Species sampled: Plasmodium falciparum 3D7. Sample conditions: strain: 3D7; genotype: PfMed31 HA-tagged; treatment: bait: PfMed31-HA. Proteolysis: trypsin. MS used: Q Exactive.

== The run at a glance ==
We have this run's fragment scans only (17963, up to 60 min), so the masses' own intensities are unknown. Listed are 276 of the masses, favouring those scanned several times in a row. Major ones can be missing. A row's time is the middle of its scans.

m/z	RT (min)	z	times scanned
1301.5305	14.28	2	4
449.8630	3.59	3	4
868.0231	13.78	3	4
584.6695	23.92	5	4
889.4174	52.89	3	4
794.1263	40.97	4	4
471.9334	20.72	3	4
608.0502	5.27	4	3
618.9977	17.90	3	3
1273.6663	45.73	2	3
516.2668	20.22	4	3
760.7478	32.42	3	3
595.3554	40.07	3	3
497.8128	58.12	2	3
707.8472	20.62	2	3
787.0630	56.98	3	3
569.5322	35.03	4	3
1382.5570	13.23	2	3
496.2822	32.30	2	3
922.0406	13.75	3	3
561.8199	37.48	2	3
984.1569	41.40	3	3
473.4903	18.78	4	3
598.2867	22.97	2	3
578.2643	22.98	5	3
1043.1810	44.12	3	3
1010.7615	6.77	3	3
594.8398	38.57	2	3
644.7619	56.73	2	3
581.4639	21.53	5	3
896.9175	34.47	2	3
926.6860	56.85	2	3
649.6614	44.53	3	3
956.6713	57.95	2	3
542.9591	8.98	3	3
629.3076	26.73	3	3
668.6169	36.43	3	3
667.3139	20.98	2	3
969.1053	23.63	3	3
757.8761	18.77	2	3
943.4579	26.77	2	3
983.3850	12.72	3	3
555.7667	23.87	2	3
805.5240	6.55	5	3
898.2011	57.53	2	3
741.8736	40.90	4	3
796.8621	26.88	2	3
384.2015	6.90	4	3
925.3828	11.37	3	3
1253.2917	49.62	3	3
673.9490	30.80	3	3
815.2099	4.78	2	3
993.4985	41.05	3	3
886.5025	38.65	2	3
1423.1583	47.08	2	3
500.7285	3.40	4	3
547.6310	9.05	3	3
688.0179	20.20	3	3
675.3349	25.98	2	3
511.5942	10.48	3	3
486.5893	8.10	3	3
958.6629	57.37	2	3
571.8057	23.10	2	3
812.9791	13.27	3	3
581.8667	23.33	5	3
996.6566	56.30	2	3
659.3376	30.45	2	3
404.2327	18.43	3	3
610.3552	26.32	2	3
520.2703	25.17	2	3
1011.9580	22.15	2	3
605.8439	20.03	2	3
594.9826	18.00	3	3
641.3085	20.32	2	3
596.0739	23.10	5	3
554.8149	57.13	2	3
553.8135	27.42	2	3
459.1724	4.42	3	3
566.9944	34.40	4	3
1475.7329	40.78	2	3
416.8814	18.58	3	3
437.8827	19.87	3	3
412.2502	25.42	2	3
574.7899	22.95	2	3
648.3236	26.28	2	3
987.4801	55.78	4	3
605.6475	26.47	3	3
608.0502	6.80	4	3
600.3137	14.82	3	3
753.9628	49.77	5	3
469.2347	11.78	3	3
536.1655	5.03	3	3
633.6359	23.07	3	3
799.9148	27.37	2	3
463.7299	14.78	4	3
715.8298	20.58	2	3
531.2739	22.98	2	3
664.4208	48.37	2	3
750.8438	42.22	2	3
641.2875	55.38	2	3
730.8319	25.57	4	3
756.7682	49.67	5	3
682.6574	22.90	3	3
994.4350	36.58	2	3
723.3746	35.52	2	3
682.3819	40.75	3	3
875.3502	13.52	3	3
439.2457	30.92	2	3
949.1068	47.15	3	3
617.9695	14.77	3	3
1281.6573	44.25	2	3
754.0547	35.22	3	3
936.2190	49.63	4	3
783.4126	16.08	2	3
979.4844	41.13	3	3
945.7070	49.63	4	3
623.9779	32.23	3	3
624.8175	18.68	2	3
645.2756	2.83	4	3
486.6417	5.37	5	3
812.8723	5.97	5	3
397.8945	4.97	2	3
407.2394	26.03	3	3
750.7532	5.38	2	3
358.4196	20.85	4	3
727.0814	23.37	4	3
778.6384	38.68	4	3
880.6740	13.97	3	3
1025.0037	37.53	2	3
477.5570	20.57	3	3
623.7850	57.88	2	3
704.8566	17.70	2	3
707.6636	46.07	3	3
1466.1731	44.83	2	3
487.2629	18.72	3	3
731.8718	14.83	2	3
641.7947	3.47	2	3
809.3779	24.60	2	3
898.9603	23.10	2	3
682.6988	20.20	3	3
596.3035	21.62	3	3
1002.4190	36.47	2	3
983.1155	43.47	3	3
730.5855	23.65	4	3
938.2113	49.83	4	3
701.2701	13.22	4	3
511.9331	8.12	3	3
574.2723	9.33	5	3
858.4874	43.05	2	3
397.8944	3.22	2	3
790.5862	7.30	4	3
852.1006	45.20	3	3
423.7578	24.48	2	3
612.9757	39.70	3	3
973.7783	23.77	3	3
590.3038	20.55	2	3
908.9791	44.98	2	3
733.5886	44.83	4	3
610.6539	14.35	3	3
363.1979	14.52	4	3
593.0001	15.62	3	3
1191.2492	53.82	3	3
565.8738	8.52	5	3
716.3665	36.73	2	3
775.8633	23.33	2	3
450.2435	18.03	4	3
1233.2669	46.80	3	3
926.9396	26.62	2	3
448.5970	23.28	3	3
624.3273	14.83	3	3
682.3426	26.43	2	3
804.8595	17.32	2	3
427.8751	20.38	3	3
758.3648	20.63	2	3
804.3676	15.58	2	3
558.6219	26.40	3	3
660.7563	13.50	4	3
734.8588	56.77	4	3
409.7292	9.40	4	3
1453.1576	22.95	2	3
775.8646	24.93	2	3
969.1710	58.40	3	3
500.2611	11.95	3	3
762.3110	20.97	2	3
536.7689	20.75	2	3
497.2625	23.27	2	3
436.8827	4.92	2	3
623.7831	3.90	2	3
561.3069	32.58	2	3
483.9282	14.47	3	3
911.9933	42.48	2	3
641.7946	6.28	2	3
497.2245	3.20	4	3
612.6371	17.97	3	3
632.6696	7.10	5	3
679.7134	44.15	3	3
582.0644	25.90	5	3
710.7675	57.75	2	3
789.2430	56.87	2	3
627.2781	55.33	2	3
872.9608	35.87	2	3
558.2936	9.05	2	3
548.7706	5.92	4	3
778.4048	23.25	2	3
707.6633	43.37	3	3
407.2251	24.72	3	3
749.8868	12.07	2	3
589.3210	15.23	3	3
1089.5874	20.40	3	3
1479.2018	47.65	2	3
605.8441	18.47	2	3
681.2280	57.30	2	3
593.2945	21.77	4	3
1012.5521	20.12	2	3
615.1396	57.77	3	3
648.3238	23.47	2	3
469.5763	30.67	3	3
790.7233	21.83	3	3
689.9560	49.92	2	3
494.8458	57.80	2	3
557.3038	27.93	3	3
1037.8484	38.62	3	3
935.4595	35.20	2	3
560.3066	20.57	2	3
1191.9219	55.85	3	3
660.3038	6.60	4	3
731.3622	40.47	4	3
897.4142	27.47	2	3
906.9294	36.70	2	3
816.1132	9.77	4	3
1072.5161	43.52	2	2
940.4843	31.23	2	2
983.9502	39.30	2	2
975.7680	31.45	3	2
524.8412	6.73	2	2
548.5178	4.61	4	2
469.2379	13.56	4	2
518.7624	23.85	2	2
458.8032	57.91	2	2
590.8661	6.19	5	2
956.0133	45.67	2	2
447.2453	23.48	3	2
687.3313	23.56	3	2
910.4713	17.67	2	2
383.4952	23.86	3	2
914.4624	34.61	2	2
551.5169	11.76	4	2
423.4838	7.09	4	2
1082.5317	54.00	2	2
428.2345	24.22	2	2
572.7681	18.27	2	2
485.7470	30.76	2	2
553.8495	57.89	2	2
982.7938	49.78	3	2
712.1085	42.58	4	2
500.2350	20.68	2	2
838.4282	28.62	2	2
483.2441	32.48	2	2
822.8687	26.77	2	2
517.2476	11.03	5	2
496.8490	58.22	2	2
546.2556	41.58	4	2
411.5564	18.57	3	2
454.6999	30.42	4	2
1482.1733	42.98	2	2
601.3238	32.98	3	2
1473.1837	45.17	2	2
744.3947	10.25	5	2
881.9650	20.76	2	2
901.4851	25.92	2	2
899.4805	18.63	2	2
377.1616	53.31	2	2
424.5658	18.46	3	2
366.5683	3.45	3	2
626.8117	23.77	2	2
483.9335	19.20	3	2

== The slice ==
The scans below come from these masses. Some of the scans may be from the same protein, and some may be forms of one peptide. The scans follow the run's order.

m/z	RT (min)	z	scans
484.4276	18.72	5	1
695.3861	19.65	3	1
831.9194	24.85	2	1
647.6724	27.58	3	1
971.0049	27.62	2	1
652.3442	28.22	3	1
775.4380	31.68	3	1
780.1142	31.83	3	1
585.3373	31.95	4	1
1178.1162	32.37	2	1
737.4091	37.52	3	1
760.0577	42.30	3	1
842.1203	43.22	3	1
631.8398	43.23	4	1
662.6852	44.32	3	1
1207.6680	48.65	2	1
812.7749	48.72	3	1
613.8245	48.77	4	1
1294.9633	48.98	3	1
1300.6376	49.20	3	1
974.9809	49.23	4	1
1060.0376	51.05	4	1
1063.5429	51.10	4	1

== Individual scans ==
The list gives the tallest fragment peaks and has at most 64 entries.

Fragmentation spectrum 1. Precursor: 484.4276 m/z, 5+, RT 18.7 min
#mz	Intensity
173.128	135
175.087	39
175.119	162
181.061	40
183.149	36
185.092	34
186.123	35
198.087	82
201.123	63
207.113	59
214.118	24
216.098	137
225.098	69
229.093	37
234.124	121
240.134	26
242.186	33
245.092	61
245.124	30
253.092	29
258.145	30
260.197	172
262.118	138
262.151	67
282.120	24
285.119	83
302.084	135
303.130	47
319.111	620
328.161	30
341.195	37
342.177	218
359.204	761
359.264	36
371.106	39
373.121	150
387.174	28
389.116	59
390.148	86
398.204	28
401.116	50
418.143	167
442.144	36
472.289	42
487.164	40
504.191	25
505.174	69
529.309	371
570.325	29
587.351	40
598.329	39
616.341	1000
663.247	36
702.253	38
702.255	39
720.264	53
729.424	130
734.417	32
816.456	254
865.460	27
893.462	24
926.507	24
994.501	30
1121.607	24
Proposed peptides: {"FNFSHGSHEDHKEMFNNVLK as its M+1 isotope": "90%"}
Peak assignments: y6-NH3++ at 359.20 | y2+ at 260.20 | b2+ at 262.12 | a2+ at 234.12 | b2-NH3+ at 245.09 | y5+ at 587.35 | y3+ at 359.26 | y2-H2O+ at 242.19 | y6+ at 734.42 | y8+ at 994.50 | int. NNV at 328.16 | y5-NH3+ at 570.33 | y7+ at 865.46 | int. SHG at 282.12

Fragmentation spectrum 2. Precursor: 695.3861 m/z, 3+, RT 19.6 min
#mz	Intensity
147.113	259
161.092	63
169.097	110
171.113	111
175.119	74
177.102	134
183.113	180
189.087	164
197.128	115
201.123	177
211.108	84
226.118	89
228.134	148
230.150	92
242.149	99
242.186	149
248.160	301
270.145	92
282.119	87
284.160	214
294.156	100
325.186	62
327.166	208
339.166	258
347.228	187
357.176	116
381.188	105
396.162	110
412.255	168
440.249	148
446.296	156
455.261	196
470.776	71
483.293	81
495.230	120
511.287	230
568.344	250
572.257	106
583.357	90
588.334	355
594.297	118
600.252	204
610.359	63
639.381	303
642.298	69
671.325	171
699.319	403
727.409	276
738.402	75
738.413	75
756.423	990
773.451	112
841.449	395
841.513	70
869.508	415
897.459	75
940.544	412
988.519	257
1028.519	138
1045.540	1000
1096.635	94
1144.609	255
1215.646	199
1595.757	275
Proposed peptides: {"STIKPATGIAVGFNSGHVVTK": "99%"}
Peak assignments: y10+ at 1045.54 | b8+ at 756.42 | b9+ at 869.51 | b10+ at 940.54 | y8+ at 841.45 | y2+ at 248.16 | y7+ at 727.41 | y1+ at 147.11 | y9+ at 988.52 | y11+ at 1144.61 | int. PATGIA at 511.29 | b3-H2O+ at 284.16 | int. PATG at 327.17 | y12+ at 1215.65 | y3+ at 347.23 | int. VT-H2O at 183.11 | int. VT at 201.12 | b4-H2O+ at 412.26 | b2+ at 189.09 | y4+ at 446.30 | int. IK at 242.19 | int. AVG at 228.13 | int. PATGI at 440.25 | y10-NH3+ at 1028.52 | int. GI at 171.11 | int. PA at 169.10 | int. NSGH at 396.16 | int. SGHV at 381.19 | int. GHV at 294.16 | int. GIA at 242.15 | b12+ at 1096.64 | y2-H2O+ at 230.15 | int. PAT at 270.15 | y5+ at 583.36 | int. SGH at 282.12 | b8-H2O+ at 738.41 | b10++ at 470.78 | a9+ at 841.51 | a2+ at 161.09

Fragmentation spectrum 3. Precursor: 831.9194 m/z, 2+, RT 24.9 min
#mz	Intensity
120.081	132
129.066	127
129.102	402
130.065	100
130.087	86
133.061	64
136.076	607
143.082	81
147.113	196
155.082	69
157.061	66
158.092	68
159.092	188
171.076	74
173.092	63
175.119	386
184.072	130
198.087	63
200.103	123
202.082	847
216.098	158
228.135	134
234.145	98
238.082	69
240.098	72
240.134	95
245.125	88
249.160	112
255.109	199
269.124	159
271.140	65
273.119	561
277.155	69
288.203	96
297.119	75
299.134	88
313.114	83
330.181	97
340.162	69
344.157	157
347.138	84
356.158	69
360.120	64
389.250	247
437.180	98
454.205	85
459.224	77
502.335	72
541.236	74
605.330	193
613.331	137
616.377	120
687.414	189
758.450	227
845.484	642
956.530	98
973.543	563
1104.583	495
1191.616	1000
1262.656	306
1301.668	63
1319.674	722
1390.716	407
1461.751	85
Proposed peptides: {"NSAAGASMQSAANITLR": "90%"}
Peak assignments: y11+ at 1191.62 | b2+ at 202.08 | y13+ at 1319.67 | y8+ at 845.48 | y9+ at 973.54 | b3+ at 273.12 | y10+ at 1104.58 | y14+ at 1390.72 | y1+ at 175.12 | y12+ at 1262.66 | y3+ at 389.25 | y7+ at 758.45 | b3-H2O+ at 255.11 | y6+ at 687.41 | int. QS at 216.10 | b4+ at 344.16 | int. NI at 228.14 | b2-H2O+ at 184.07 | int. AG at 129.07 | int. AAG at 200.10 | y5+ at 616.38 | y2+ at 288.20 | a3+ at 245.13 | b6-H2O+ at 454.21 | y15+ at 1461.75 | int. SMQ at 347.14 | int. AA at 143.08 | b7-H2O+ at 541.24 | y4+ at 502.34 | y1-NH3+ at 158.09 | int. AAGA at 271.14 | int. QS-H2O at 198.09 | y13-H2O+ at 1301.67

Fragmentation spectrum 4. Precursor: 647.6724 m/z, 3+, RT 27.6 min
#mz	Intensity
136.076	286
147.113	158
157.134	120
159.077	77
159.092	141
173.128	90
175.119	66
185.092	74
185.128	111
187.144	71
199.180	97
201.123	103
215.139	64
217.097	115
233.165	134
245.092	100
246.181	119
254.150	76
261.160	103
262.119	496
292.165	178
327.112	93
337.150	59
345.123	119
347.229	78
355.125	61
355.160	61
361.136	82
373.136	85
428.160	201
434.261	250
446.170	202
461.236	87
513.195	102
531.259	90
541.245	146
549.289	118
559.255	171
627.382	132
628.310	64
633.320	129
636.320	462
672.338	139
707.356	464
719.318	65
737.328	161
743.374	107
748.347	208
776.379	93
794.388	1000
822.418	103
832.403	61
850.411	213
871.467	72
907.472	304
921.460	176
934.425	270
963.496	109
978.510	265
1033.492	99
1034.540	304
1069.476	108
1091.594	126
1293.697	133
Proposed peptides: {"YKPSC[+57.0215]TILALSASDSTVK": "99%"}
Peak assignments: y8+ at 794.39 | y7+ at 707.36 | y6+ at 636.32 | y9+ at 907.47 | b9+ at 1034.54 | imm. Y at 136.08 | y10+ at 978.51 | y4+ at 434.26 | b7+ at 850.41 | int. PSC[+57.0215]T at 446.17 | b2+ at 292.17 | int. PSC[+57.0215]TI at 559.26 | b6+ at 737.33 | y1+ at 147.11 | int. PSC[+57.0215]TIL at 672.34 | y11+ at 1091.59 | int. LA-CO at 157.13 | int. PSC[+57.0215] at 345.12 | y2+ at 246.18 | y5+ at 549.29 | int. LA at 185.13 | b8+ at 963.50 | int. LS at 201.12 | a7+ at 822.42 | int. PSC[+57.0215]-H2O at 327.11 | y8-H2O+ at 776.38 | int. LS-CO at 173.13 | int. SASD at 361.14 | y3+ at 347.23 | int. SA at 159.08 | int. PS at 185.09 | int. TI-CO at 187.14 | b6-H2O+ at 719.32 | int. TI at 215.14 | b7-H2O+ at 832.40

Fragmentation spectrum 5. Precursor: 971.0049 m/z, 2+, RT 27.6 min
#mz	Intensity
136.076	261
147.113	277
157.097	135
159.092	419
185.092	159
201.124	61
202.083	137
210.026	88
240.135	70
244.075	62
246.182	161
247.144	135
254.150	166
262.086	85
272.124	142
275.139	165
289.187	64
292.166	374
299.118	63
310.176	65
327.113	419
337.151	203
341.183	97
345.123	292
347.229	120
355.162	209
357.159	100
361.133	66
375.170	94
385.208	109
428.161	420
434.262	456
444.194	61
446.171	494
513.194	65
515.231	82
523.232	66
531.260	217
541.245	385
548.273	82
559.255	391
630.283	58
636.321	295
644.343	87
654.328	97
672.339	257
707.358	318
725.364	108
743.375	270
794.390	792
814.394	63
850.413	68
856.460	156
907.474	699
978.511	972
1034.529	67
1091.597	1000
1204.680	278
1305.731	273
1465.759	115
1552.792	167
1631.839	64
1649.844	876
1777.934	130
The same neutral mass as scan 4, in a different charge state and at about the same time. The peaks in common include scan 4's y3+, y4+, y6+, y7+, y8+, y9+, y10+ and y11+.
Proposed peptides: {"YKPSC[+57.0215]TILALSASDSTVK": "99%"}
Peak assignments: y11+ at 1091.60 | y10+ at 978.51 | y16+ at 1649.84 | y8+ at 794.39 | y9+ at 907.47 | int. PSC[+57.0215]T at 446.17 | y4+ at 434.26 | int. PSC[+57.0215]-H2O at 327.11 | int. PSC[+57.0215]TI at 559.26 | b2+ at 292.17 | y7+ at 707.36 | y6+ at 636.32 | int. PSC[+57.0215] at 345.12 | y12+ at 1204.68 | y1+ at 147.11 | y13+ at 1305.73 | imm. Y at 136.08 | int. PSC[+57.0215]TIL at 672.34 | y15+ at 1552.79 | b2-NH3+ at 275.14 | y2+ at 246.18 | int. PS at 185.09 | int. PS-CO at 157.10 | y17+ at 1777.93 | y3+ at 347.23 | y14+ at 1465.76 | int. C[+57.0215]TI-H2O at 357.16 | int. C[+57.0215]TI at 375.17 | b12-H2O++ at 644.34 | int. C[+57.0215]T at 262.09 | b7+ at 850.41 | b9+ at 1034.53 | int. SASD at 361.13 | y16-H2O+ at 1631.84 | int. C[+57.0215]T-H2O at 244.08 | int. LS at 201.12

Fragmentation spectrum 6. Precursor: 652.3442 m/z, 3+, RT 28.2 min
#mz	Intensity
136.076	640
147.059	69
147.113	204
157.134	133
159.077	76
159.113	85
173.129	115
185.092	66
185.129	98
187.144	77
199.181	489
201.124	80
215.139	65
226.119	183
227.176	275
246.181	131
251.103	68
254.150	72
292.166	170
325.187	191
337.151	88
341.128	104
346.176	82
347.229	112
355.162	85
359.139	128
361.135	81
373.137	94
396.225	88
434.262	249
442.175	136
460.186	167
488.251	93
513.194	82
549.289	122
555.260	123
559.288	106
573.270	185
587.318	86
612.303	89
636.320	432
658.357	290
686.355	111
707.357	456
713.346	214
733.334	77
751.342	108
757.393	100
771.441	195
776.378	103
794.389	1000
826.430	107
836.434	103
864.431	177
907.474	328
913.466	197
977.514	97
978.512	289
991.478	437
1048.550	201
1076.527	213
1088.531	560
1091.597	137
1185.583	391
Relative to scan 4, this peptide measures about 14.02 Da heavier. The peaks in common include scan 4's y4+, y5+, y6+, y7+, y8+, y9+, y10+ and y11+. Shifted by that mass: that scan's b6+ to 751.34, b7+ to 864.43, b8+ to 977.51, b9+ to 1048.55.
Proposed peptides: {"YKPSC[+71.0371]TILALSASDSTVK": "70%"}
Peak assignments: y8+ at 794.39 | imm. Y at 136.08 | int. IL-CO at 199.18 | y7+ at 707.36 | y6+ at 636.32 | y9+ at 907.47 | y10+ at 978.51 | int. IL at 227.18 | y4+ at 434.26 | y1+ at 147.11 | b9+ at 1048.55 | int. PSC[+71.0371]TI at 573.27 | b7+ at 864.43 | b2+ at 292.17 | int. PSC[+71.0371]T at 460.19 | y11+ at 1091.60 | int. LA-CO at 157.13 | y2+ at 246.18 | int. PSC[+71.0371] at 359.14 | y5+ at 549.29 | int. LS-CO at 173.13 | y3+ at 347.23 | int. PSC[+71.0371]TIL at 686.36 | b6+ at 751.34 | int. PSC[+71.0371]-H2O at 341.13 | y8-H2O+ at 776.38 | a7+ at 836.43 | int. LA at 185.13 | b8+ at 977.51 | int. SASD at 361.14 | int. LS at 201.12 | b6-H2O+ at 733.33 | int. TI-CO at 187.14 | int. SA at 159.08 | int. PS at 185.09 | int. TI at 215.14

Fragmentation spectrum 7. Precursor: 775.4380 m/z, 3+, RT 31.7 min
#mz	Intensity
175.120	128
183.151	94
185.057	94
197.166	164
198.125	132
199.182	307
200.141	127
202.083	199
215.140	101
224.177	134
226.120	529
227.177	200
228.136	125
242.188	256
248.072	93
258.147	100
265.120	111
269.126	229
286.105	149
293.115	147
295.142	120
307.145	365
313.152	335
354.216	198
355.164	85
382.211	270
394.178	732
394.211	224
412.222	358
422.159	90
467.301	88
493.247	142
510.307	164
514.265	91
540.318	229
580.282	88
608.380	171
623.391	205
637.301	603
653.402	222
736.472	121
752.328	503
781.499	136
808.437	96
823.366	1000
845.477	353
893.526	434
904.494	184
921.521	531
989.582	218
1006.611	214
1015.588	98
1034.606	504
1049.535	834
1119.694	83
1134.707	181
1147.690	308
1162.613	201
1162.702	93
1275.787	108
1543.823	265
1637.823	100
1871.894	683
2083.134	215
Proposed peptides: {"KLPQSVKPGNIILIADGSVSC[+57.0215]K": "99%"}
Peak assignments: y8+ at 823.37 | y10+ at 1049.54 | y3+ at 394.18 | y6+ at 637.30 | y7+ at 752.33 | y2+ at 307.15 | int. PQSV at 412.22 | int. PQS at 313.15 | int. PGNI at 382.21 | y15+ at 1543.82 | b2+ at 242.19 | int. PGN at 269.13 | int. PQSVK at 540.32 | b6+ at 653.40 | y20+ at 2083.13 | y11+ at 1162.61 | a11+ at 1134.71 | int. PGNIIL at 608.38 | y4+ at 493.25 | b7+ at 781.50 | b2-H2O+ at 224.18 | int. PQS-H2O at 295.14 | b12+ at 1275.79 | b11+ at 1162.70 | b4+ at 467.30 | y5+ at 580.28

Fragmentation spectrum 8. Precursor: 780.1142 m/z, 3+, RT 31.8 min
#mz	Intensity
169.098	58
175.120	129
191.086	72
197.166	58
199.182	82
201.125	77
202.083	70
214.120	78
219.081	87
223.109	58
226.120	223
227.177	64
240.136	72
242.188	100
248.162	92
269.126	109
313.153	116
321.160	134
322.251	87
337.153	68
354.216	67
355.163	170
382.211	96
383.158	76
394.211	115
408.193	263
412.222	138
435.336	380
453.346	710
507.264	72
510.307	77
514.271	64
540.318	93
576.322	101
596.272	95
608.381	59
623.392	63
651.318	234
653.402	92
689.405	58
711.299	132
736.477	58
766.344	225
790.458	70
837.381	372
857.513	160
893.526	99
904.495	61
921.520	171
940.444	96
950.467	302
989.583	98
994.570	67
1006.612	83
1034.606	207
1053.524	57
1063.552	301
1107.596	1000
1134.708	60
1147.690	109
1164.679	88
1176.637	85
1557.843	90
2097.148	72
Relative to scan 7, this peptide measures about 14.03 Da heavier. The peaks in common include scan 7's b2+ and b6+. Shifted by that mass: scan 7's y4+ to 507.26, y6+ to 651.32, y7+ to 766.34, y8+ to 837.38, y10+ to 1063.55.
Proposed peptides: {"KLPQSVKPGNIILIADGSVSC[+71.0371]K": "75%"}
Peak assignments: int. IILI at 453.35 | y8+ at 837.38 | y9+ at 950.47 | y10+ at 1063.55 | y3+ at 408.19 | y6+ at 651.32 | y7+ at 766.34 | int. PQSV at 412.22 | y2+ at 321.16 | int. PQS at 313.15 | int. PGN at 269.13 | b2+ at 242.19 | int. PGNI at 382.21 | int. PQSVK at 540.32 | b6+ at 653.40 | y15+ at 1557.84 | y11+ at 1176.64 | y20+ at 2097.15 | y4+ at 507.26 | int. PGNIIL at 608.38

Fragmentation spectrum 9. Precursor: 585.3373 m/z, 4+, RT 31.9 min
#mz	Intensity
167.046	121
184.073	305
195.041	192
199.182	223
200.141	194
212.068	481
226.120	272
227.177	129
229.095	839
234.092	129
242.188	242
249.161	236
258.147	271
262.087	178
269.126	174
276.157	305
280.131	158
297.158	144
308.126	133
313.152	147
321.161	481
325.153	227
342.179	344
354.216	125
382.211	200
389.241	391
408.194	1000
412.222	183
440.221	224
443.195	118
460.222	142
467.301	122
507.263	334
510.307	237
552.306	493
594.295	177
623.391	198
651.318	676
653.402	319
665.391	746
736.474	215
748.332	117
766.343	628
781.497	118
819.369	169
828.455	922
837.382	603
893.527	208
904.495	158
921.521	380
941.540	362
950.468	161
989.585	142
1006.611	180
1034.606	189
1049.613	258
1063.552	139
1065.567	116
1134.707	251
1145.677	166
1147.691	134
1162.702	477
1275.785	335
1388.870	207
Compared with scan 7, this peptide measures about 14.03 Da heavier. Recurring here: that scan's b2+, b4+, b6+, b7+, b11+ and b12+. Shifted by that mass: that scan's y4+ to 507.26, y5+ to 594.30, y6+ to 651.32, y7+ to 766.34, y8+ to 837.38.
Proposed peptides: {"KLPQSVKPGNIILIADGSVSC[+71.0371]K": "75%"}
Peak assignments: y3+ at 408.19 | y6+ at 651.32 | y7+ at 766.34 | y8+ at 837.38 | y2+ at 321.16 | b11+ at 1162.70 | b12+ at 1275.79 | y4+ at 507.26 | b6+ at 653.40 | b10+ at 1049.61 | a11+ at 1134.71 | b2+ at 242.19 | b13+ at 1388.87 | int. PGNI at 382.21 | int. PQSV at 412.22 | y5+ at 594.30 | int. PGN at 269.13 | y8-H2O+ at 819.37 | b11-NH3+ at 1145.68 | y9+ at 950.47 | int. PQS at 313.15 | y10+ at 1063.55 | b4+ at 467.30 | b7+ at 781.50 | y7-H2O+ at 748.33

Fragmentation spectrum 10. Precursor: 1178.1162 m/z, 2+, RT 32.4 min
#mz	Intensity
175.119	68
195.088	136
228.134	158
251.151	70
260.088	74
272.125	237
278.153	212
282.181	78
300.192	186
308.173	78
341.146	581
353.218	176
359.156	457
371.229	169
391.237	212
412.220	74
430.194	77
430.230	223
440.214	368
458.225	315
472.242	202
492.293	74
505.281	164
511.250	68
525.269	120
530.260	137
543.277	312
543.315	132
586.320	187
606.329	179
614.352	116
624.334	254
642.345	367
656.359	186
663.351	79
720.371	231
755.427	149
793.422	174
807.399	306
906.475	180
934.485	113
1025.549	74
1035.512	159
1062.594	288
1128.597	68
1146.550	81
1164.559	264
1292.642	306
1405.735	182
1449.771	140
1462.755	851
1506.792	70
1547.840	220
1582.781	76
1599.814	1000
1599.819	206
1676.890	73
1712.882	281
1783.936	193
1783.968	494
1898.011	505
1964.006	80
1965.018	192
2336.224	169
Proposed peptides: {"VGDSVIAIHGIKEEVSGGTNLMK as its M+1 isotope": "90%"}
Peak assignments: y15+ at 1599.81 | y14+ at 1462.76 | b4-H2O+ at 341.15 | b4+ at 359.16 | b5-H2O+ at 440.21 | b7+ at 642.35 | b5+ at 458.23 | y8+ at 807.40 | y12+ at 1292.64 | b11+ at 1062.59 | y11+ at 1164.56 | b7-H2O+ at 624.33 | b3+ at 272.13 | y7+ at 720.37 | a5+ at 430.23 | b15+ at 1547.84 | y2+ at 278.15 | y3+ at 391.24 | y17+ at 1783.94 | b20+ isotope at 1965.02 | int. SVI at 300.19 | y13+ at 1405.74 | y9+ at 906.48 | y5+ at 606.33 | int. IKE-H2O at 353.22 | int. IKE at 371.23 | y4+ at 505.28 | y10+ at 1035.51 | int. NL at 228.13 | b8+ at 755.43 | int. HG at 195.09 | a7+ at 614.35 | y11-H2O+ at 1146.55 | b20+ at 1964.01 | y6+ at 663.35 | int. IHG at 308.17 | int. SVI-H2O at 282.18 | y15-NH3+ at 1582.78 | int. GDS at 260.09 | int. IH at 251.15

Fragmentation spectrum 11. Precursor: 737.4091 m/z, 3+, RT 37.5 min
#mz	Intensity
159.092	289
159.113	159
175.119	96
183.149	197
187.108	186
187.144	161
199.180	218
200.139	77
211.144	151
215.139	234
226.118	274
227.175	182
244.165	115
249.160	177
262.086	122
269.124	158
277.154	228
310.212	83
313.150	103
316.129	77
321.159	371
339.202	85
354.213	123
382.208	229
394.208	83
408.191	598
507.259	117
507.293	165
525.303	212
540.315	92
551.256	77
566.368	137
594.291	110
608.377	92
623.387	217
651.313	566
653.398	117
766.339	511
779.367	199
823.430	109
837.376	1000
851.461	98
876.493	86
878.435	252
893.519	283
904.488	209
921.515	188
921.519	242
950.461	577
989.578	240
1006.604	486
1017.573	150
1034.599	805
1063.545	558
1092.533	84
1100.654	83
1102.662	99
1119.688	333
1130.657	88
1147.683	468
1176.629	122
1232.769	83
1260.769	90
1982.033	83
Proposed peptides: {"LPQSVKPGNIILIADGSVSC[+71.0371]K": "75%"}
Peak assignments: y8+ at 837.38 | b10+ at 1034.60 | y3+ at 408.19 | y9+ at 950.46 | y6+ at 651.31 | y10+ at 1063.55 | y7+ at 766.34 | a10+ at 1006.60 | b11+ at 1147.68 | y2+ at 321.16 | a11+ at 1119.69 | a9+ at 893.52 | int. PQ at 226.12 | int. PGNI at 382.21 | int. II-CO at 199.18 | b5+ at 525.30 | b9-NH3+ at 904.49 | a2+ at 183.15 | b9+ at 921.52 | int. SV at 187.11 | int. II at 227.18 | b5-H2O+ at 507.29 | int. SV-CO at 159.11 | int. PGN at 269.12 | b2+ at 211.14 | b10-NH3+ at 1017.57 | int. SC[+71.0371] at 262.09 | y11+ at 1176.63 | y4+ at 507.26 | b6+ at 653.40 | y5+ at 594.29 | int. PQS at 313.15 | int. PGNIIL at 608.38 | int. PQSVK at 540.32 | b12+ at 1260.77 | b11-NH3+ at 1130.66 | b3+ at 339.20 | a12+ at 1232.77

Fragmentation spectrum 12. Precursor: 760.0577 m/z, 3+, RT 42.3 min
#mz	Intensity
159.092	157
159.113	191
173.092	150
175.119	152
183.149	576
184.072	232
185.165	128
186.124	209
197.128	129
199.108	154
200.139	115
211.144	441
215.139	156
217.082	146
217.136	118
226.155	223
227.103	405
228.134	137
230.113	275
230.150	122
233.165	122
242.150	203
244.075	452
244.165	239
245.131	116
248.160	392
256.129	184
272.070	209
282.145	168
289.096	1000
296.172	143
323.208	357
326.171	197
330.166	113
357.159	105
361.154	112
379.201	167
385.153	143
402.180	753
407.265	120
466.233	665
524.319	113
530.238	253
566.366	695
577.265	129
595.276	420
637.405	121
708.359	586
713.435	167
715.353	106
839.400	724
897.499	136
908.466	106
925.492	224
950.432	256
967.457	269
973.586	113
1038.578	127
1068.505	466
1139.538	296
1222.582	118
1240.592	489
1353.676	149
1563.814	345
Proposed peptides: {"C[+71.0371]NLQGKPIITATQMLESMTK": "75%"}
Peak assignments: b2+ at 289.10 | b3+ at 402.18 | y7+ at 839.40 | y4+ at 466.23 | y6+ at 708.36 | int. PI-CO at 183.15 | y11+ at 1240.59 | y9+ at 1068.51 | int. PI at 211.14 | y5+ at 595.28 | y2+ at 248.16 | y14+ at 1563.81 | y10+ at 1139.54 | int. TQ at 230.11 | y8+ at 967.46 | y8-NH3+ at 950.43 | b4+ at 530.24 | b8+ at 925.49 | int. KP at 226.16 | b2-NH3+ at 272.07 | int. GK at 186.12 | int. LQ at 242.15 | y3+ at 379.20 | int. IT at 215.14 | int. TA at 173.09 | y12+ at 1353.68 | int. ES at 217.08 | b3-NH3+ at 385.15 | int. NL at 228.13 | a8+ at 897.50 | int. IT-H2O at 197.13 | y5-H2O+ at 577.27 | b9+ at 1038.58 | y2-H2O+ at 230.15 | int. ML-CO at 217.14 | y11-H2O+ at 1222.58 | int. ML at 245.13 | int. NL-CO at 200.14 | int. LES at 330.17 | int. TQM at 361.15 | b8-NH3+ at 908.47 | b6+ at 715.35

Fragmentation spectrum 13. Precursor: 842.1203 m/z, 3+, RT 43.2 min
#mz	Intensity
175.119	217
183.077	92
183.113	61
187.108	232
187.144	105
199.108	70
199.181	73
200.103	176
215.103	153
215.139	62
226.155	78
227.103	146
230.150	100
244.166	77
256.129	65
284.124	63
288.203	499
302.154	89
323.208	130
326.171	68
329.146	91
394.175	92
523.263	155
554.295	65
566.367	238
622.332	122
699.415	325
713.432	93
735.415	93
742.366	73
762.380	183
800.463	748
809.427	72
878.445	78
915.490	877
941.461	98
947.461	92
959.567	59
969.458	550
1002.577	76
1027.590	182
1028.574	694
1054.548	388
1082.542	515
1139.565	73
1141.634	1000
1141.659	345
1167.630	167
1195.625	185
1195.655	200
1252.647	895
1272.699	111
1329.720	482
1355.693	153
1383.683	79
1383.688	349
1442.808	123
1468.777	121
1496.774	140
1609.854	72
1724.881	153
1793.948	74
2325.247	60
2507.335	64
Proposed peptides: {"AQELRPNC[+57.0215]LLGMLLDTKGPEIR": "99%"}
Peak assignments: b11+ at 1252.65 | y8+ at 915.49 | y7+ at 800.46 | y9+ at 1028.57 | b8+ at 969.46 | b9+ at 1082.54 | y2+ at 288.20 | y12+ at 1329.72 | b19++ at 1054.55 | b12+ at 1383.69 | y10+ at 1141.66 | y6+ at 699.42 | y1+ at 175.12 | b10+ at 1195.63 | b2+ at 200.10 | a10+ at 1167.63 | b15+ at 1724.88 | a12+ at 1355.69 | int. PE at 227.10 | b13+ at 1496.77 | y13+ at 1442.81 | a13+ at 1468.78 | y11+ at 1272.70 | int. TK at 230.15 | a8+ at 941.46 | b2-NH3+ at 183.08 | b3+ at 329.15 | int. LGM at 302.15 | b14+ at 1609.85 | b7+ at 809.43 | int. PE-CO at 199.11 | y5-NH3+ at 554.30 | int. GPE at 284.12 | y20+ at 2325.25

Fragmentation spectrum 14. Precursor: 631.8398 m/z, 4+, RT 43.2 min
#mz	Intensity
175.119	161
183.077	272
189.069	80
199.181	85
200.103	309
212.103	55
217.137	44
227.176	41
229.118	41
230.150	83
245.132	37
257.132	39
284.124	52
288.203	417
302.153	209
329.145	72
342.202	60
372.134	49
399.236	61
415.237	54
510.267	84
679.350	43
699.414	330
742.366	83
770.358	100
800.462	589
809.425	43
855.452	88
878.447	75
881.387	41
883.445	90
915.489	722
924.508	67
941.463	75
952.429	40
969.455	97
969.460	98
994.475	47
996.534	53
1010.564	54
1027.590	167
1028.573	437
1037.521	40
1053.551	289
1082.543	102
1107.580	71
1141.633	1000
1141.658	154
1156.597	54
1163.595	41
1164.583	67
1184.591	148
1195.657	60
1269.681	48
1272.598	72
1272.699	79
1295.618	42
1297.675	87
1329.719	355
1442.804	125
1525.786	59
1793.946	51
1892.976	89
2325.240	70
The same neutral mass as scan 13, at another charge and at about the same time. The peaks in common include scan 13's y7+, y8+, y9+, y10+, y11+, y12+, y13+ and y20+.
Proposed peptides: {"AQELRPNC[+57.0215]LLGMLLDTKGPEIR": "99%"}
Peak assignments: y8+ at 915.49 | y7+ at 800.46 | y9+ at 1028.57 | y2+ at 288.20 | y12+ at 1329.72 | y6+ at 699.41 | b2+ at 200.10 | b2-NH3+ at 183.08 | int. LGM at 302.15 | y1+ at 175.12 | y10+ at 1141.66 | y13+ at 1442.80 | b9+ at 1082.54 | b8+ at 969.46 | int. LL-CO at 199.18 | int. TK at 230.15 | int. GM at 189.07 | y11+ at 1272.70 | a8+ at 941.46 | b3+ at 329.15 | y20+ at 2325.24 | y3-H2O+ at 399.24 | int. LLD at 342.20 | int. PN at 212.10 | int. LLGM at 415.24 | y9-H2O+ at 1010.56 | int. GPE at 284.12 | int. PNC[+57.0215] at 372.13 | int. ML-CO at 217.14 | b7+ at 809.43 | int. LL at 227.18 | int. LD at 229.12 | b8-NH3+ at 952.43 | int. ML at 245.13

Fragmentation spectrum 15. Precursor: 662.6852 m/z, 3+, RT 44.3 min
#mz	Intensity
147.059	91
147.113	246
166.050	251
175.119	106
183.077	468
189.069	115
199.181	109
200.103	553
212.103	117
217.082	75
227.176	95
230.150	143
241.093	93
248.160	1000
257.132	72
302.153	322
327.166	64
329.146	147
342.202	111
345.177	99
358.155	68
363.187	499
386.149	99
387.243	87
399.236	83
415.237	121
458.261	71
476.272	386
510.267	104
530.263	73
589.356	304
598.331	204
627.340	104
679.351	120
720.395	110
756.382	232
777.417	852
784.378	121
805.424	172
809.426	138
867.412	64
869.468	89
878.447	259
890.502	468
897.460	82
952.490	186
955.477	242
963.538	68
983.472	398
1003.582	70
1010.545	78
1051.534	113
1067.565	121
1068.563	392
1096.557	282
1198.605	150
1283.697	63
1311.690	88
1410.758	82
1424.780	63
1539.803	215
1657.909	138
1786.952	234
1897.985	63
Compared with scan 14, this peptide measures about 538.30 Da lighter. Recurring here: that scan's b2+, b3+ and b7+. Moved by the same mass: scan 14's y20+ to 1786.95 (y15+ here).
Proposed peptides: {"AQELRPNC[+71.0371]LLGMLLDTK": "90%"}
Peak assignments: y2+ at 248.16 | y7+ at 777.42 | b2+ at 200.10 | y3+ at 363.19 | b2-NH3+ at 183.08 | y8+ at 890.50 | b8+ at 983.47 | a9+ at 1068.56 | y4+ at 476.27 | int. LGM at 302.15 | y5+ at 589.36 | b9+ at 1096.56 | y1+ at 147.11 | a8+ at 955.48 | y15+ at 1786.95 | b5+ at 598.33 | b3+ at 329.15 | y2-H2O+ at 230.15 | b7+ at 809.43 | y14+ at 1657.91 | int. LLGM at 415.24 | int. PN at 212.10 | int. GM at 189.07 | int. LLD at 342.20 | y6+ at 720.40 | int. LL-CO at 199.18 | y3-H2O+ at 345.18 | int. PNC[+71.0371] at 386.15 | int. LL at 227.18 | int. ELR at 399.24 | int. DT at 217.08 | y4-H2O+ at 458.26 | y9+ at 1003.58 | y16-NH3+ at 1897.99

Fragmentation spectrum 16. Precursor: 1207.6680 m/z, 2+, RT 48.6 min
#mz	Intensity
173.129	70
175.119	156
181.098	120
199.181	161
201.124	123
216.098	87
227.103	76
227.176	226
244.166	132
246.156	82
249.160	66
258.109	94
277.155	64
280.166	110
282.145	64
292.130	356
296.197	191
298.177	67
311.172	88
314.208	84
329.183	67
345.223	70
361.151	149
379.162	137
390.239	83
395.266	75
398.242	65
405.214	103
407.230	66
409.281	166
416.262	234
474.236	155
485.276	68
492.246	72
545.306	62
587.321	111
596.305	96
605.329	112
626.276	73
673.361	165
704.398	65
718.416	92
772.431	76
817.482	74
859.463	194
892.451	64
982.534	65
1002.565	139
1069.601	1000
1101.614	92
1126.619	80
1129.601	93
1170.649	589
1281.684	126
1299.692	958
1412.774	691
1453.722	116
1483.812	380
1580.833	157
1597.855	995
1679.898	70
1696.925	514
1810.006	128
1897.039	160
Proposed peptides: {"LLYQSLVNAIETPISVQEAVAR": "99%"}
Peak assignments: y10+ at 1069.60 | y15+ at 1597.86 | y12+ at 1299.69 | y13+ at 1412.77 | y11+ at 1170.65 | y16+ at 1696.93 | y14+ at 1483.81 | int. YQ at 292.13 | y4+ at 416.26 | b2+ at 227.18 | y8+ at 859.46 | y6+ at 673.36 | a2+ at 199.18 | y18+ at 1897.04 | y15-NH3+ at 1580.83 | y1+ at 175.12 | int. YQS-H2O at 361.15 | b9+ at 1002.57 | int. YQS at 379.16 | y17+ at 1810.01 | y12-H2O+ at 1281.68 | int. SL at 201.12 | b5+ at 605.33 | b5-H2O+ at 587.32 | int. PIS-H2O at 280.17 | int. LYQ at 405.21 | int. QE at 258.11 | b6+ at 718.42 | int. QSL-H2O at 311.17 | int. QS at 216.10 | b3+ at 390.24 | y2+ at 246.16 | y7+ at 772.43 | b7+ at 817.48 | int. LYQS at 492.25 | y3+ at 345.22 | int. SL-CO at 173.13 | y16-NH3+ at 1679.90 | int. QSL at 329.18 | int. PIS at 298.18 | int. LY-CO at 249.16 | int. LVNA at 398.24 | int. LY at 277.16 | y5+ at 545.31

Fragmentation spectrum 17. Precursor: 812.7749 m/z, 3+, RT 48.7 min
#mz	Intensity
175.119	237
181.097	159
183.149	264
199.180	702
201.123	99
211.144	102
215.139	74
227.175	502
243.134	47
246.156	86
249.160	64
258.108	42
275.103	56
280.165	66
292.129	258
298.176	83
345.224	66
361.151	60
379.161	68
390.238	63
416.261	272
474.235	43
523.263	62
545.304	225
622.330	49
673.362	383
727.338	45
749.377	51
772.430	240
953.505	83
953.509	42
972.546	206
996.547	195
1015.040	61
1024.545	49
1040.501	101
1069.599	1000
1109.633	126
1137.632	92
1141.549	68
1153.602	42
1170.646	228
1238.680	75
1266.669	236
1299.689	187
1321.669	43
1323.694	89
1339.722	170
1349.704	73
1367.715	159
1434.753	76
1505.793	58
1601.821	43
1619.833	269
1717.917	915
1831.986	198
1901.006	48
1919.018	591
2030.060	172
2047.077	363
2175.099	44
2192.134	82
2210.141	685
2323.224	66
Compared with scan 16, the neutral mass is about 21.98 Da heavier. Recurring here: that scan's y2+, y3+, y4+, y5+, y6+, y7+, y10+ and y11+. Moved by the same mass: that scan's y12+ to 1321.67, y13+ to 1434.75, y14+ to 1505.79, y15+ to 1619.83, y17+ to 1831.99.
Proposed peptides: {"LLYQSLVNAIETPISVQEAVAR with a sodium ion in place of a proton (+21.982 Da); the site is not settled": "90%"}
Peak assignments: y10+ at 1069.60 | a2+ at 199.18 | y20+ at 2210.14 | y18+ at 1919.02 | b2+ at 227.18 | y6+ at 673.36 | y19+ at 2047.08 | y4+ at 416.26 | y15+ at 1619.83 | int. PI-CO at 183.15 | int. YQ at 292.13 | y7+ at 772.43 | y1+ at 175.12 | b11+ at 1266.67 | y11+ at 1170.65 | y5+ at 545.30 | y9+ at 972.55 | y17+ at 1831.99 | y19-NH3+ at 2030.06 | a12+ at 1339.72 | b12+ at 1367.72 | int. PI at 211.14 | int. SL at 201.12 | y2+ at 246.16 | int. PIS at 298.18 | y20-H2O+ at 2192.13 | y13+ at 1434.75 | a11+ at 1238.68 | b12-H2O+ at 1349.70 | int. YQS at 379.16 | int. PIS-H2O at 280.17 | y21+ at 2323.22 | y3+ at 345.22 | b3+ at 390.24 | y19-H2O++ at 1015.04 | int. YQS-H2O at 361.15 | y14+ at 1505.79 | y18-H2O+ at 1901.01 | y15-H2O+ at 1601.82 | y12+ at 1321.67 | int. QE at 258.11

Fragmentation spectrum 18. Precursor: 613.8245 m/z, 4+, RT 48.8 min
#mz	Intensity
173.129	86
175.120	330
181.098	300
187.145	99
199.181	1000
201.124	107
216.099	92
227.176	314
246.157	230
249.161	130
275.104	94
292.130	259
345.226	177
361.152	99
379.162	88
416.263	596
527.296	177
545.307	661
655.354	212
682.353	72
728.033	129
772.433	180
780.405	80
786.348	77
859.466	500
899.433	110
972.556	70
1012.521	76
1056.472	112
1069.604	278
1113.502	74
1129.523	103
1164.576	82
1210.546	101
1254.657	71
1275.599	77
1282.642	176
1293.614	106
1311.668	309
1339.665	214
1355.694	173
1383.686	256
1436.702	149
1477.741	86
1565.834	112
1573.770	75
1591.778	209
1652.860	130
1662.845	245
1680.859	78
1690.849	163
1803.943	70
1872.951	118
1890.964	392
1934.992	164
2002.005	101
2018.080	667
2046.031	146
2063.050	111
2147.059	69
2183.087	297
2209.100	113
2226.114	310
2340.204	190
Against scan 16, this peptide measures about 37.95 Da heavier. Shared peaks include that scan's y1+, y2+, y3+, y4+, y5+, y7+, y8+ and y10+. Shifted by that mass: scan 16's y18+ to 1934.99.
Proposed peptides: {"LLYQSLVNAIETPISVQEAVAR with a calcium ion in place of two protons (+37.947 Da); the site is not settled": "90%"}
Peak assignments: a2+ at 199.18 | y5+ at 545.31 | y4+ at 416.26 | y8+ at 859.47 | b17-NH3+ at 1890.96 | y1+ at 175.12 | b2+ at 227.18 | y20+ at 2226.11 | y10+ at 1069.60 | int. YQ at 292.13 | b12+ at 1383.69 | b15-H2O+ at 1662.85 | y2+ at 246.16 | y6-H2O+ at 655.35 | y7+ at 772.43 | y3+ at 345.23 | y5-H2O+ at 527.30 | b11+ at 1282.64 | a12+ at 1355.69 | y18+ at 1934.99 | y19-NH3+ at 2046.03 | a15+ at 1652.86 | y20-NH3+ at 2209.10 | y19+ at 2063.05 | int. SL at 201.12 | int. YQS-H2O at 361.15 | int. QS at 216.10 | int. YQS at 379.16 | int. SL-CO at 173.13 | b15+ at 1680.86 | y9+ at 972.56

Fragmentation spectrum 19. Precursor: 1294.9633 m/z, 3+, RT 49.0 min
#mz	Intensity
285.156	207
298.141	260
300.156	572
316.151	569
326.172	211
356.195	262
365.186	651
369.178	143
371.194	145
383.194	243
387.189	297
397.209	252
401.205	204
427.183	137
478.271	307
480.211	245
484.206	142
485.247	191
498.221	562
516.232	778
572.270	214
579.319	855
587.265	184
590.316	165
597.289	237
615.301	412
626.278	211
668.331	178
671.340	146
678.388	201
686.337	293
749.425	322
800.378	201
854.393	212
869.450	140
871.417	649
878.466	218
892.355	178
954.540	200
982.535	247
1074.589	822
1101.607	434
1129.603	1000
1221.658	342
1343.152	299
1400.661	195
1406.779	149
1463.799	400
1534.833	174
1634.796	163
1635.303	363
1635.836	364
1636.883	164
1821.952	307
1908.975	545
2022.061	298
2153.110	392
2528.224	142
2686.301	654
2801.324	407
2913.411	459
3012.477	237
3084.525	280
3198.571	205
Proposed peptides: {"AEVTDVANAVLDGTDC[+57.0215]VMLSGETAGGKFPVEAVTIMSK": "99%"}
Peak assignments: y5+ at 579.32 | y10+ at 1074.59 | b5+ at 516.23 | y3+ at 365.19 | b9+ at 871.42 | b3+ at 300.16 | int. VTD at 316.15 | b5-H2O+ at 498.22 | y19+ at 1908.98 | y28+ at 2913.41 | b6+ at 615.30 | y14+ at 1463.80 | y21+ at 2153.11 | y32++ isotope at 1635.30 | y11+ at 1221.66 | y7+ at 749.43 | y4+ at 478.27 | y18+ at 1821.95 | y26++ at 1343.15 | y20+ at 2022.06 | int. TDVA at 387.19 | b7+ at 686.34 | int. VANA at 356.20 | int. VTD-H2O at 298.14 | int. PVEA at 397.21 | b4-H2O+ at 383.19 | b6-H2O+ at 597.29 | y29+ at 3012.48 | y8+ at 878.47 | b9-NH3+ at 854.39 | int. PVE at 326.17 | int. VAN at 285.16 | b4+ at 401.21 | b8+ at 800.38 | y6+ at 678.39 | y27++ at 1400.66 | b7-H2O+ at 668.33 | y15+ at 1534.83 | y32++ at 1634.80 | y13+ at 1406.78

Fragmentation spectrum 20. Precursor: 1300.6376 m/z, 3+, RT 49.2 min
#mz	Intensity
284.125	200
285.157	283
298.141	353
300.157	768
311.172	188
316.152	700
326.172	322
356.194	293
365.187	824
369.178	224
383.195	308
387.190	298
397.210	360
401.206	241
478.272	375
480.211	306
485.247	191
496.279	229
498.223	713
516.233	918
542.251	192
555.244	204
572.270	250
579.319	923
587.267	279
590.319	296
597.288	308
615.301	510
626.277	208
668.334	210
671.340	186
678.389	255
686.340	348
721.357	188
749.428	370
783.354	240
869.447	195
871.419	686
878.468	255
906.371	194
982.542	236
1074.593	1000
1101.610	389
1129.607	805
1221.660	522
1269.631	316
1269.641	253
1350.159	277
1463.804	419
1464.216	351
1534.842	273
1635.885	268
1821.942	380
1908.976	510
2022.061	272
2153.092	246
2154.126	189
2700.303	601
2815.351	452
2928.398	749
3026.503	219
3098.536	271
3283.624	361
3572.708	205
Proposed peptides: {"AEVTDVANAVLDGTDC[+57.0215]VM[+15.9949]LSGETAGGKFPVEAVTIMSK as its M+1 isotope": "99%"}
Peak assignments: y10+ at 1074.59 | y5+ at 579.32 | b5+ at 516.23 | y3+ at 365.19 | b3+ at 300.16 | b5-H2O+ at 498.22 | int. VTD at 316.15 | b9+ at 871.42 | y11+ at 1221.66 | b6+ at 615.30 | y19+ at 1908.98 | y14+ at 1463.80 | y18+ at 1821.94 | y4+ at 478.27 | y7+ at 749.43 | int. PVEA at 397.21 | int. VTD-H2O at 298.14 | b7+ at 686.34 | int. PVE at 326.17 | b4-H2O+ at 383.20 | b6-H2O+ at 597.29 | int. TDVA at 387.19 | int. VANA at 356.19 | int. VAN at 285.16 | y15+ at 1534.84 | y20+ at 2022.06 | y16+ at 1635.89 | y6+ at 678.39 | y8+ at 878.47 | b4+ at 401.21 | b8-NH3+ at 783.35 | int. PVEAV at 496.28 | b7-H2O+ at 668.33

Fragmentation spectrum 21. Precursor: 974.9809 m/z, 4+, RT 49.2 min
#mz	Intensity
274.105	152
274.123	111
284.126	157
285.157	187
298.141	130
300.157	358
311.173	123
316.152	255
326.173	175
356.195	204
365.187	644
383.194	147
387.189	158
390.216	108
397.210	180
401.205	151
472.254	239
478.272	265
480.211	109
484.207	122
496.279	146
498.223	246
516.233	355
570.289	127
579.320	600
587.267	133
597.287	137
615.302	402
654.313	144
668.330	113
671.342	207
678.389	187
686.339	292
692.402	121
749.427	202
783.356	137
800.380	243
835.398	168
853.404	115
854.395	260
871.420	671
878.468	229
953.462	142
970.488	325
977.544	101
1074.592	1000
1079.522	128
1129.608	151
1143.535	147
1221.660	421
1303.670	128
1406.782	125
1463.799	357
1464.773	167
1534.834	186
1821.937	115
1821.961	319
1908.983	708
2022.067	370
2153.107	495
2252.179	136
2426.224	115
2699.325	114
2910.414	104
Compared with scan 19, this peptide measures about 14.03 Da heavier. Recurring here: that scan's y11+, y13+, y14+, y15+, y18+, y19+, y20+ and y21+.
Proposed peptides: {"AEVTDVANAVLDGTDC[+71.0371]VMLSGETAGGKFPVEAVTIMSK": "85%"}
Peak assignments: y10+ at 1074.59 | y19+ at 1908.98 | b9+ at 871.42 | y3+ at 365.19 | y5+ at 579.32 | y21+ at 2153.11 | y11+ at 1221.66 | b6+ at 615.30 | y20+ at 2022.07 | b3+ at 300.16 | y14+ at 1463.80 | b5+ at 516.23 | b10+ at 970.49 | b7+ at 686.34 | y4+ at 478.27 | b9-NH3+ at 854.40 | int. VTD at 316.15 | b5-H2O+ at 498.22 | b8+ at 800.38 | y8+ at 878.47 | int. VANA at 356.20 | y7+ at 749.43 | int. VAN at 285.16 | y6+ at 678.39 | y15+ at 1534.83 | int. PVEA at 397.21 | int. PVE at 326.17 | int. TDVA at 387.19 | int. DGT at 274.11 | b4+ at 401.21 | b4-H2O+ at 383.19 | int. PVEAV at 496.28 | b10-NH3+ at 953.46 | b6-H2O+ at 597.29 | b8-NH3+ at 783.36 | y22+ at 2252.18 | int. VTD-H2O at 298.14 | y13+ at 1406.78 | y18+ at 1821.94 | b9-H2O+ at 853.40 | y23+ at 2426.22 | y26+ at 2699.33 | b7-H2O+ at 668.33 | int. C[+71.0371]V at 274.12 | int. GGKF at 390.22 | y28-NH3+ at 2910.41 | y9+ at 977.54

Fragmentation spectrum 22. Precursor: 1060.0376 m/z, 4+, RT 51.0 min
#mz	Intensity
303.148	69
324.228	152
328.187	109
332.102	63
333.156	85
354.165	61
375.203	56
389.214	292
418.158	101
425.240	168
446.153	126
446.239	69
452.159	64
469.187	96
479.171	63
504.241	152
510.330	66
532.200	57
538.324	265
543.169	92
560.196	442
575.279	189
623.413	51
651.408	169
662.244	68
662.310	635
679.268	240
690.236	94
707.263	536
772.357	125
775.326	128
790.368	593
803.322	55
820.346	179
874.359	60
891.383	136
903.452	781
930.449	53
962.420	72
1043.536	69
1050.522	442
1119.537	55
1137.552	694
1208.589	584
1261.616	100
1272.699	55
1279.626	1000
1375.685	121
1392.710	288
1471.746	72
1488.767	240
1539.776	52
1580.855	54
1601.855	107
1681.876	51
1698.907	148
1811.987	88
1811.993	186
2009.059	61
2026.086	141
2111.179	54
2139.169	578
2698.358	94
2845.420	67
Proposed peptides: {"VDLPIISEKDKNDILNFAIPMGC[+57.0215]NFIAASFIQSADDVR": "99%"}
Peak assignments: y12+ at 1279.63 | y8+ at 903.45 | y10+ at 1137.55 | y6+ at 662.31 | y7+ at 790.37 | y11+ at 1208.59 | b19+ at 2139.17 | int. PMGC[+57.0215]NF at 707.26 | int. PMGC[+57.0215]N at 560.20 | y9+ at 1050.52 | y3+ at 389.21 | y13+ at 1392.71 | b5+ at 538.32 | y5+ at 575.28 | b6+ at 651.41 | b4+ at 425.24 | int. LPI at 324.23 | y4+ at 504.24 | b18+ at 2026.09 | int. PMGC[+57.0215] at 446.15 | y7-H2O+ at 772.36 | y13-NH3+ at 1375.69 | b3+ at 328.19 | y12-H2O+ at 1261.62 | b24+ at 2698.36 | int. NFA at 333.16 | int. LNFA at 446.24 | b25+ at 2845.42 | a5+ at 510.33 | int. GC[+57.0215]N at 332.10 | int. GC[+57.0215]NF at 479.17 | b18-NH3+ at 2009.06 | int. LNF at 375.20 | y10-H2O+ at 1119.54 | a19+ at 2111.18 | b14+ at 1580.86 | y14+ at 1539.78 | a6+ at 623.41

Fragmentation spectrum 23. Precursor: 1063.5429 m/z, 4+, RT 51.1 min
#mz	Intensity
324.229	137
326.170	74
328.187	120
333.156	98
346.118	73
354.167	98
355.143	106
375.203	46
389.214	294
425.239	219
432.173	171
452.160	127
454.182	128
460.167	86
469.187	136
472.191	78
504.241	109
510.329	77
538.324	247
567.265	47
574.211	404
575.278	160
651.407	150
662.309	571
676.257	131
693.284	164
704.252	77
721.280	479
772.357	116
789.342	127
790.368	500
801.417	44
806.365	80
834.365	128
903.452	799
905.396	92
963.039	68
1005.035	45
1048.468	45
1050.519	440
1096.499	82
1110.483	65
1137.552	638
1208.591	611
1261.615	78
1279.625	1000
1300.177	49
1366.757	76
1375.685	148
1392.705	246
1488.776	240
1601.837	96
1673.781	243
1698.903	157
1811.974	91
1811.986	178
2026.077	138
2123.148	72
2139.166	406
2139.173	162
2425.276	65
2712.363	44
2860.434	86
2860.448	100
Proposed peptides: unknown

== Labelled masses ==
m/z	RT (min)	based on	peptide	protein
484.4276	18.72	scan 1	FNFSHGSHEDHKEMFNNVLK as its M+1 isotope	Pyruvate kinase (C6KTA4)
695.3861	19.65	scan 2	STIKPATGIAVGFNSGHVVTK	60S ribosomal protein L36 (Q8I713)
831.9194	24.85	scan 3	NSAAGASMQSAANITLR	Pyruvate kinase (C6KTA4)
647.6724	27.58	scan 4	YKPSC[+57.0215]TILALSASDSTVK	Pyruvate kinase (C6KTA4)
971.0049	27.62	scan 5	YKPSC[+57.0215]TILALSASDSTVK	Pyruvate kinase (C6KTA4)
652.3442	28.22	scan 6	YKPSC[+71.0371]TILALSASDSTVK (uncertain)	Pyruvate kinase (C6KTA4), if the peptide is right
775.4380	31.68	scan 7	KLPQSVKPGNIILIADGSVSC[+57.0215]K	Pyruvate kinase (C6KTA4)
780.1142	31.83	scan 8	KLPQSVKPGNIILIADGSVSC[+71.0371]K (uncertain)	Pyruvate kinase (C6KTA4), if the peptide is right
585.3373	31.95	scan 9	KLPQSVKPGNIILIADGSVSC[+71.0371]K (uncertain)	Pyruvate kinase (C6KTA4), if the peptide is right
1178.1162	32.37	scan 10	VGDSVIAIHGIKEEVSGGTNLMK as its M+1 isotope	Pyruvate kinase (C6KTA4)
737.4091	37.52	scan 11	LPQSVKPGNIILIADGSVSC[+71.0371]K (uncertain)	Pyruvate kinase (C6KTA4), if the peptide is right
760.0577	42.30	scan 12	C[+71.0371]NLQGKPIITATQMLESMTK (uncertain)	Pyruvate kinase (C6KTA4), if the peptide is right
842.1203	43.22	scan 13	AQELRPNC[+57.0215]LLGMLLDTKGPEIR	Pyruvate kinase (C6KTA4)
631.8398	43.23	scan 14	AQELRPNC[+57.0215]LLGMLLDTKGPEIR	Pyruvate kinase (C6KTA4)
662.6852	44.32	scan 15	AQELRPNC[+71.0371]LLGMLLDTK	Pyruvate kinase (C6KTA4)
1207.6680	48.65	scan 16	LLYQSLVNAIETPISVQEAVAR	Pyruvate kinase (C6KTA4)
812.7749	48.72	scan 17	LLYQSLVNAIETPISVQEAVAR with a sodium ion in place of a proton (+21.982 Da) (unlocalised)	Pyruvate kinase (C6KTA4)
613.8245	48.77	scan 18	LLYQSLVNAIETPISVQEAVAR with a calcium ion in place of two protons (+37.947 Da); the site is not settled	Pyruvate kinase (C6KTA4)
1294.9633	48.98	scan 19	AEVTDVANAVLDGTDC[+57.0215]VMLSGETAGGKFPVEAVTIMSK	Pyruvate kinase (C6KTA4)
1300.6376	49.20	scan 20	AEVTDVANAVLDGTDC[+57.0215]VM[+15.9949]LSGETAGGKFPVEAVTIMSK as its M+1 isotope	Pyruvate kinase (C6KTA4)
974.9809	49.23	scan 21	AEVTDVANAVLDGTDC[+71.0371]VMLSGETAGGKFPVEAVTIMSK	Pyruvate kinase (C6KTA4)
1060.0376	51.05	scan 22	VDLPIISEKDKNDILNFAIPMGC[+57.0215]NFIAASFIQSADDVR	Pyruvate kinase (C6KTA4)
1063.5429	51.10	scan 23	unknown	-

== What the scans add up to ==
- Scans 1, 3, 4, 5, 7, 10, 13, 14, 15, 16, 17, 18, 19, 20, 21 and 22: 10 peptides of Pyruvate kinase (PF3D7_0626800, C6KTA4). These scans cover residues 8-24, 68-109, 147-168, 200-237, 328-365, 378-399, 429-446 and 484-506 of its 511 residues. Scans 6, 8, 9, 11 and 12 may belong here too.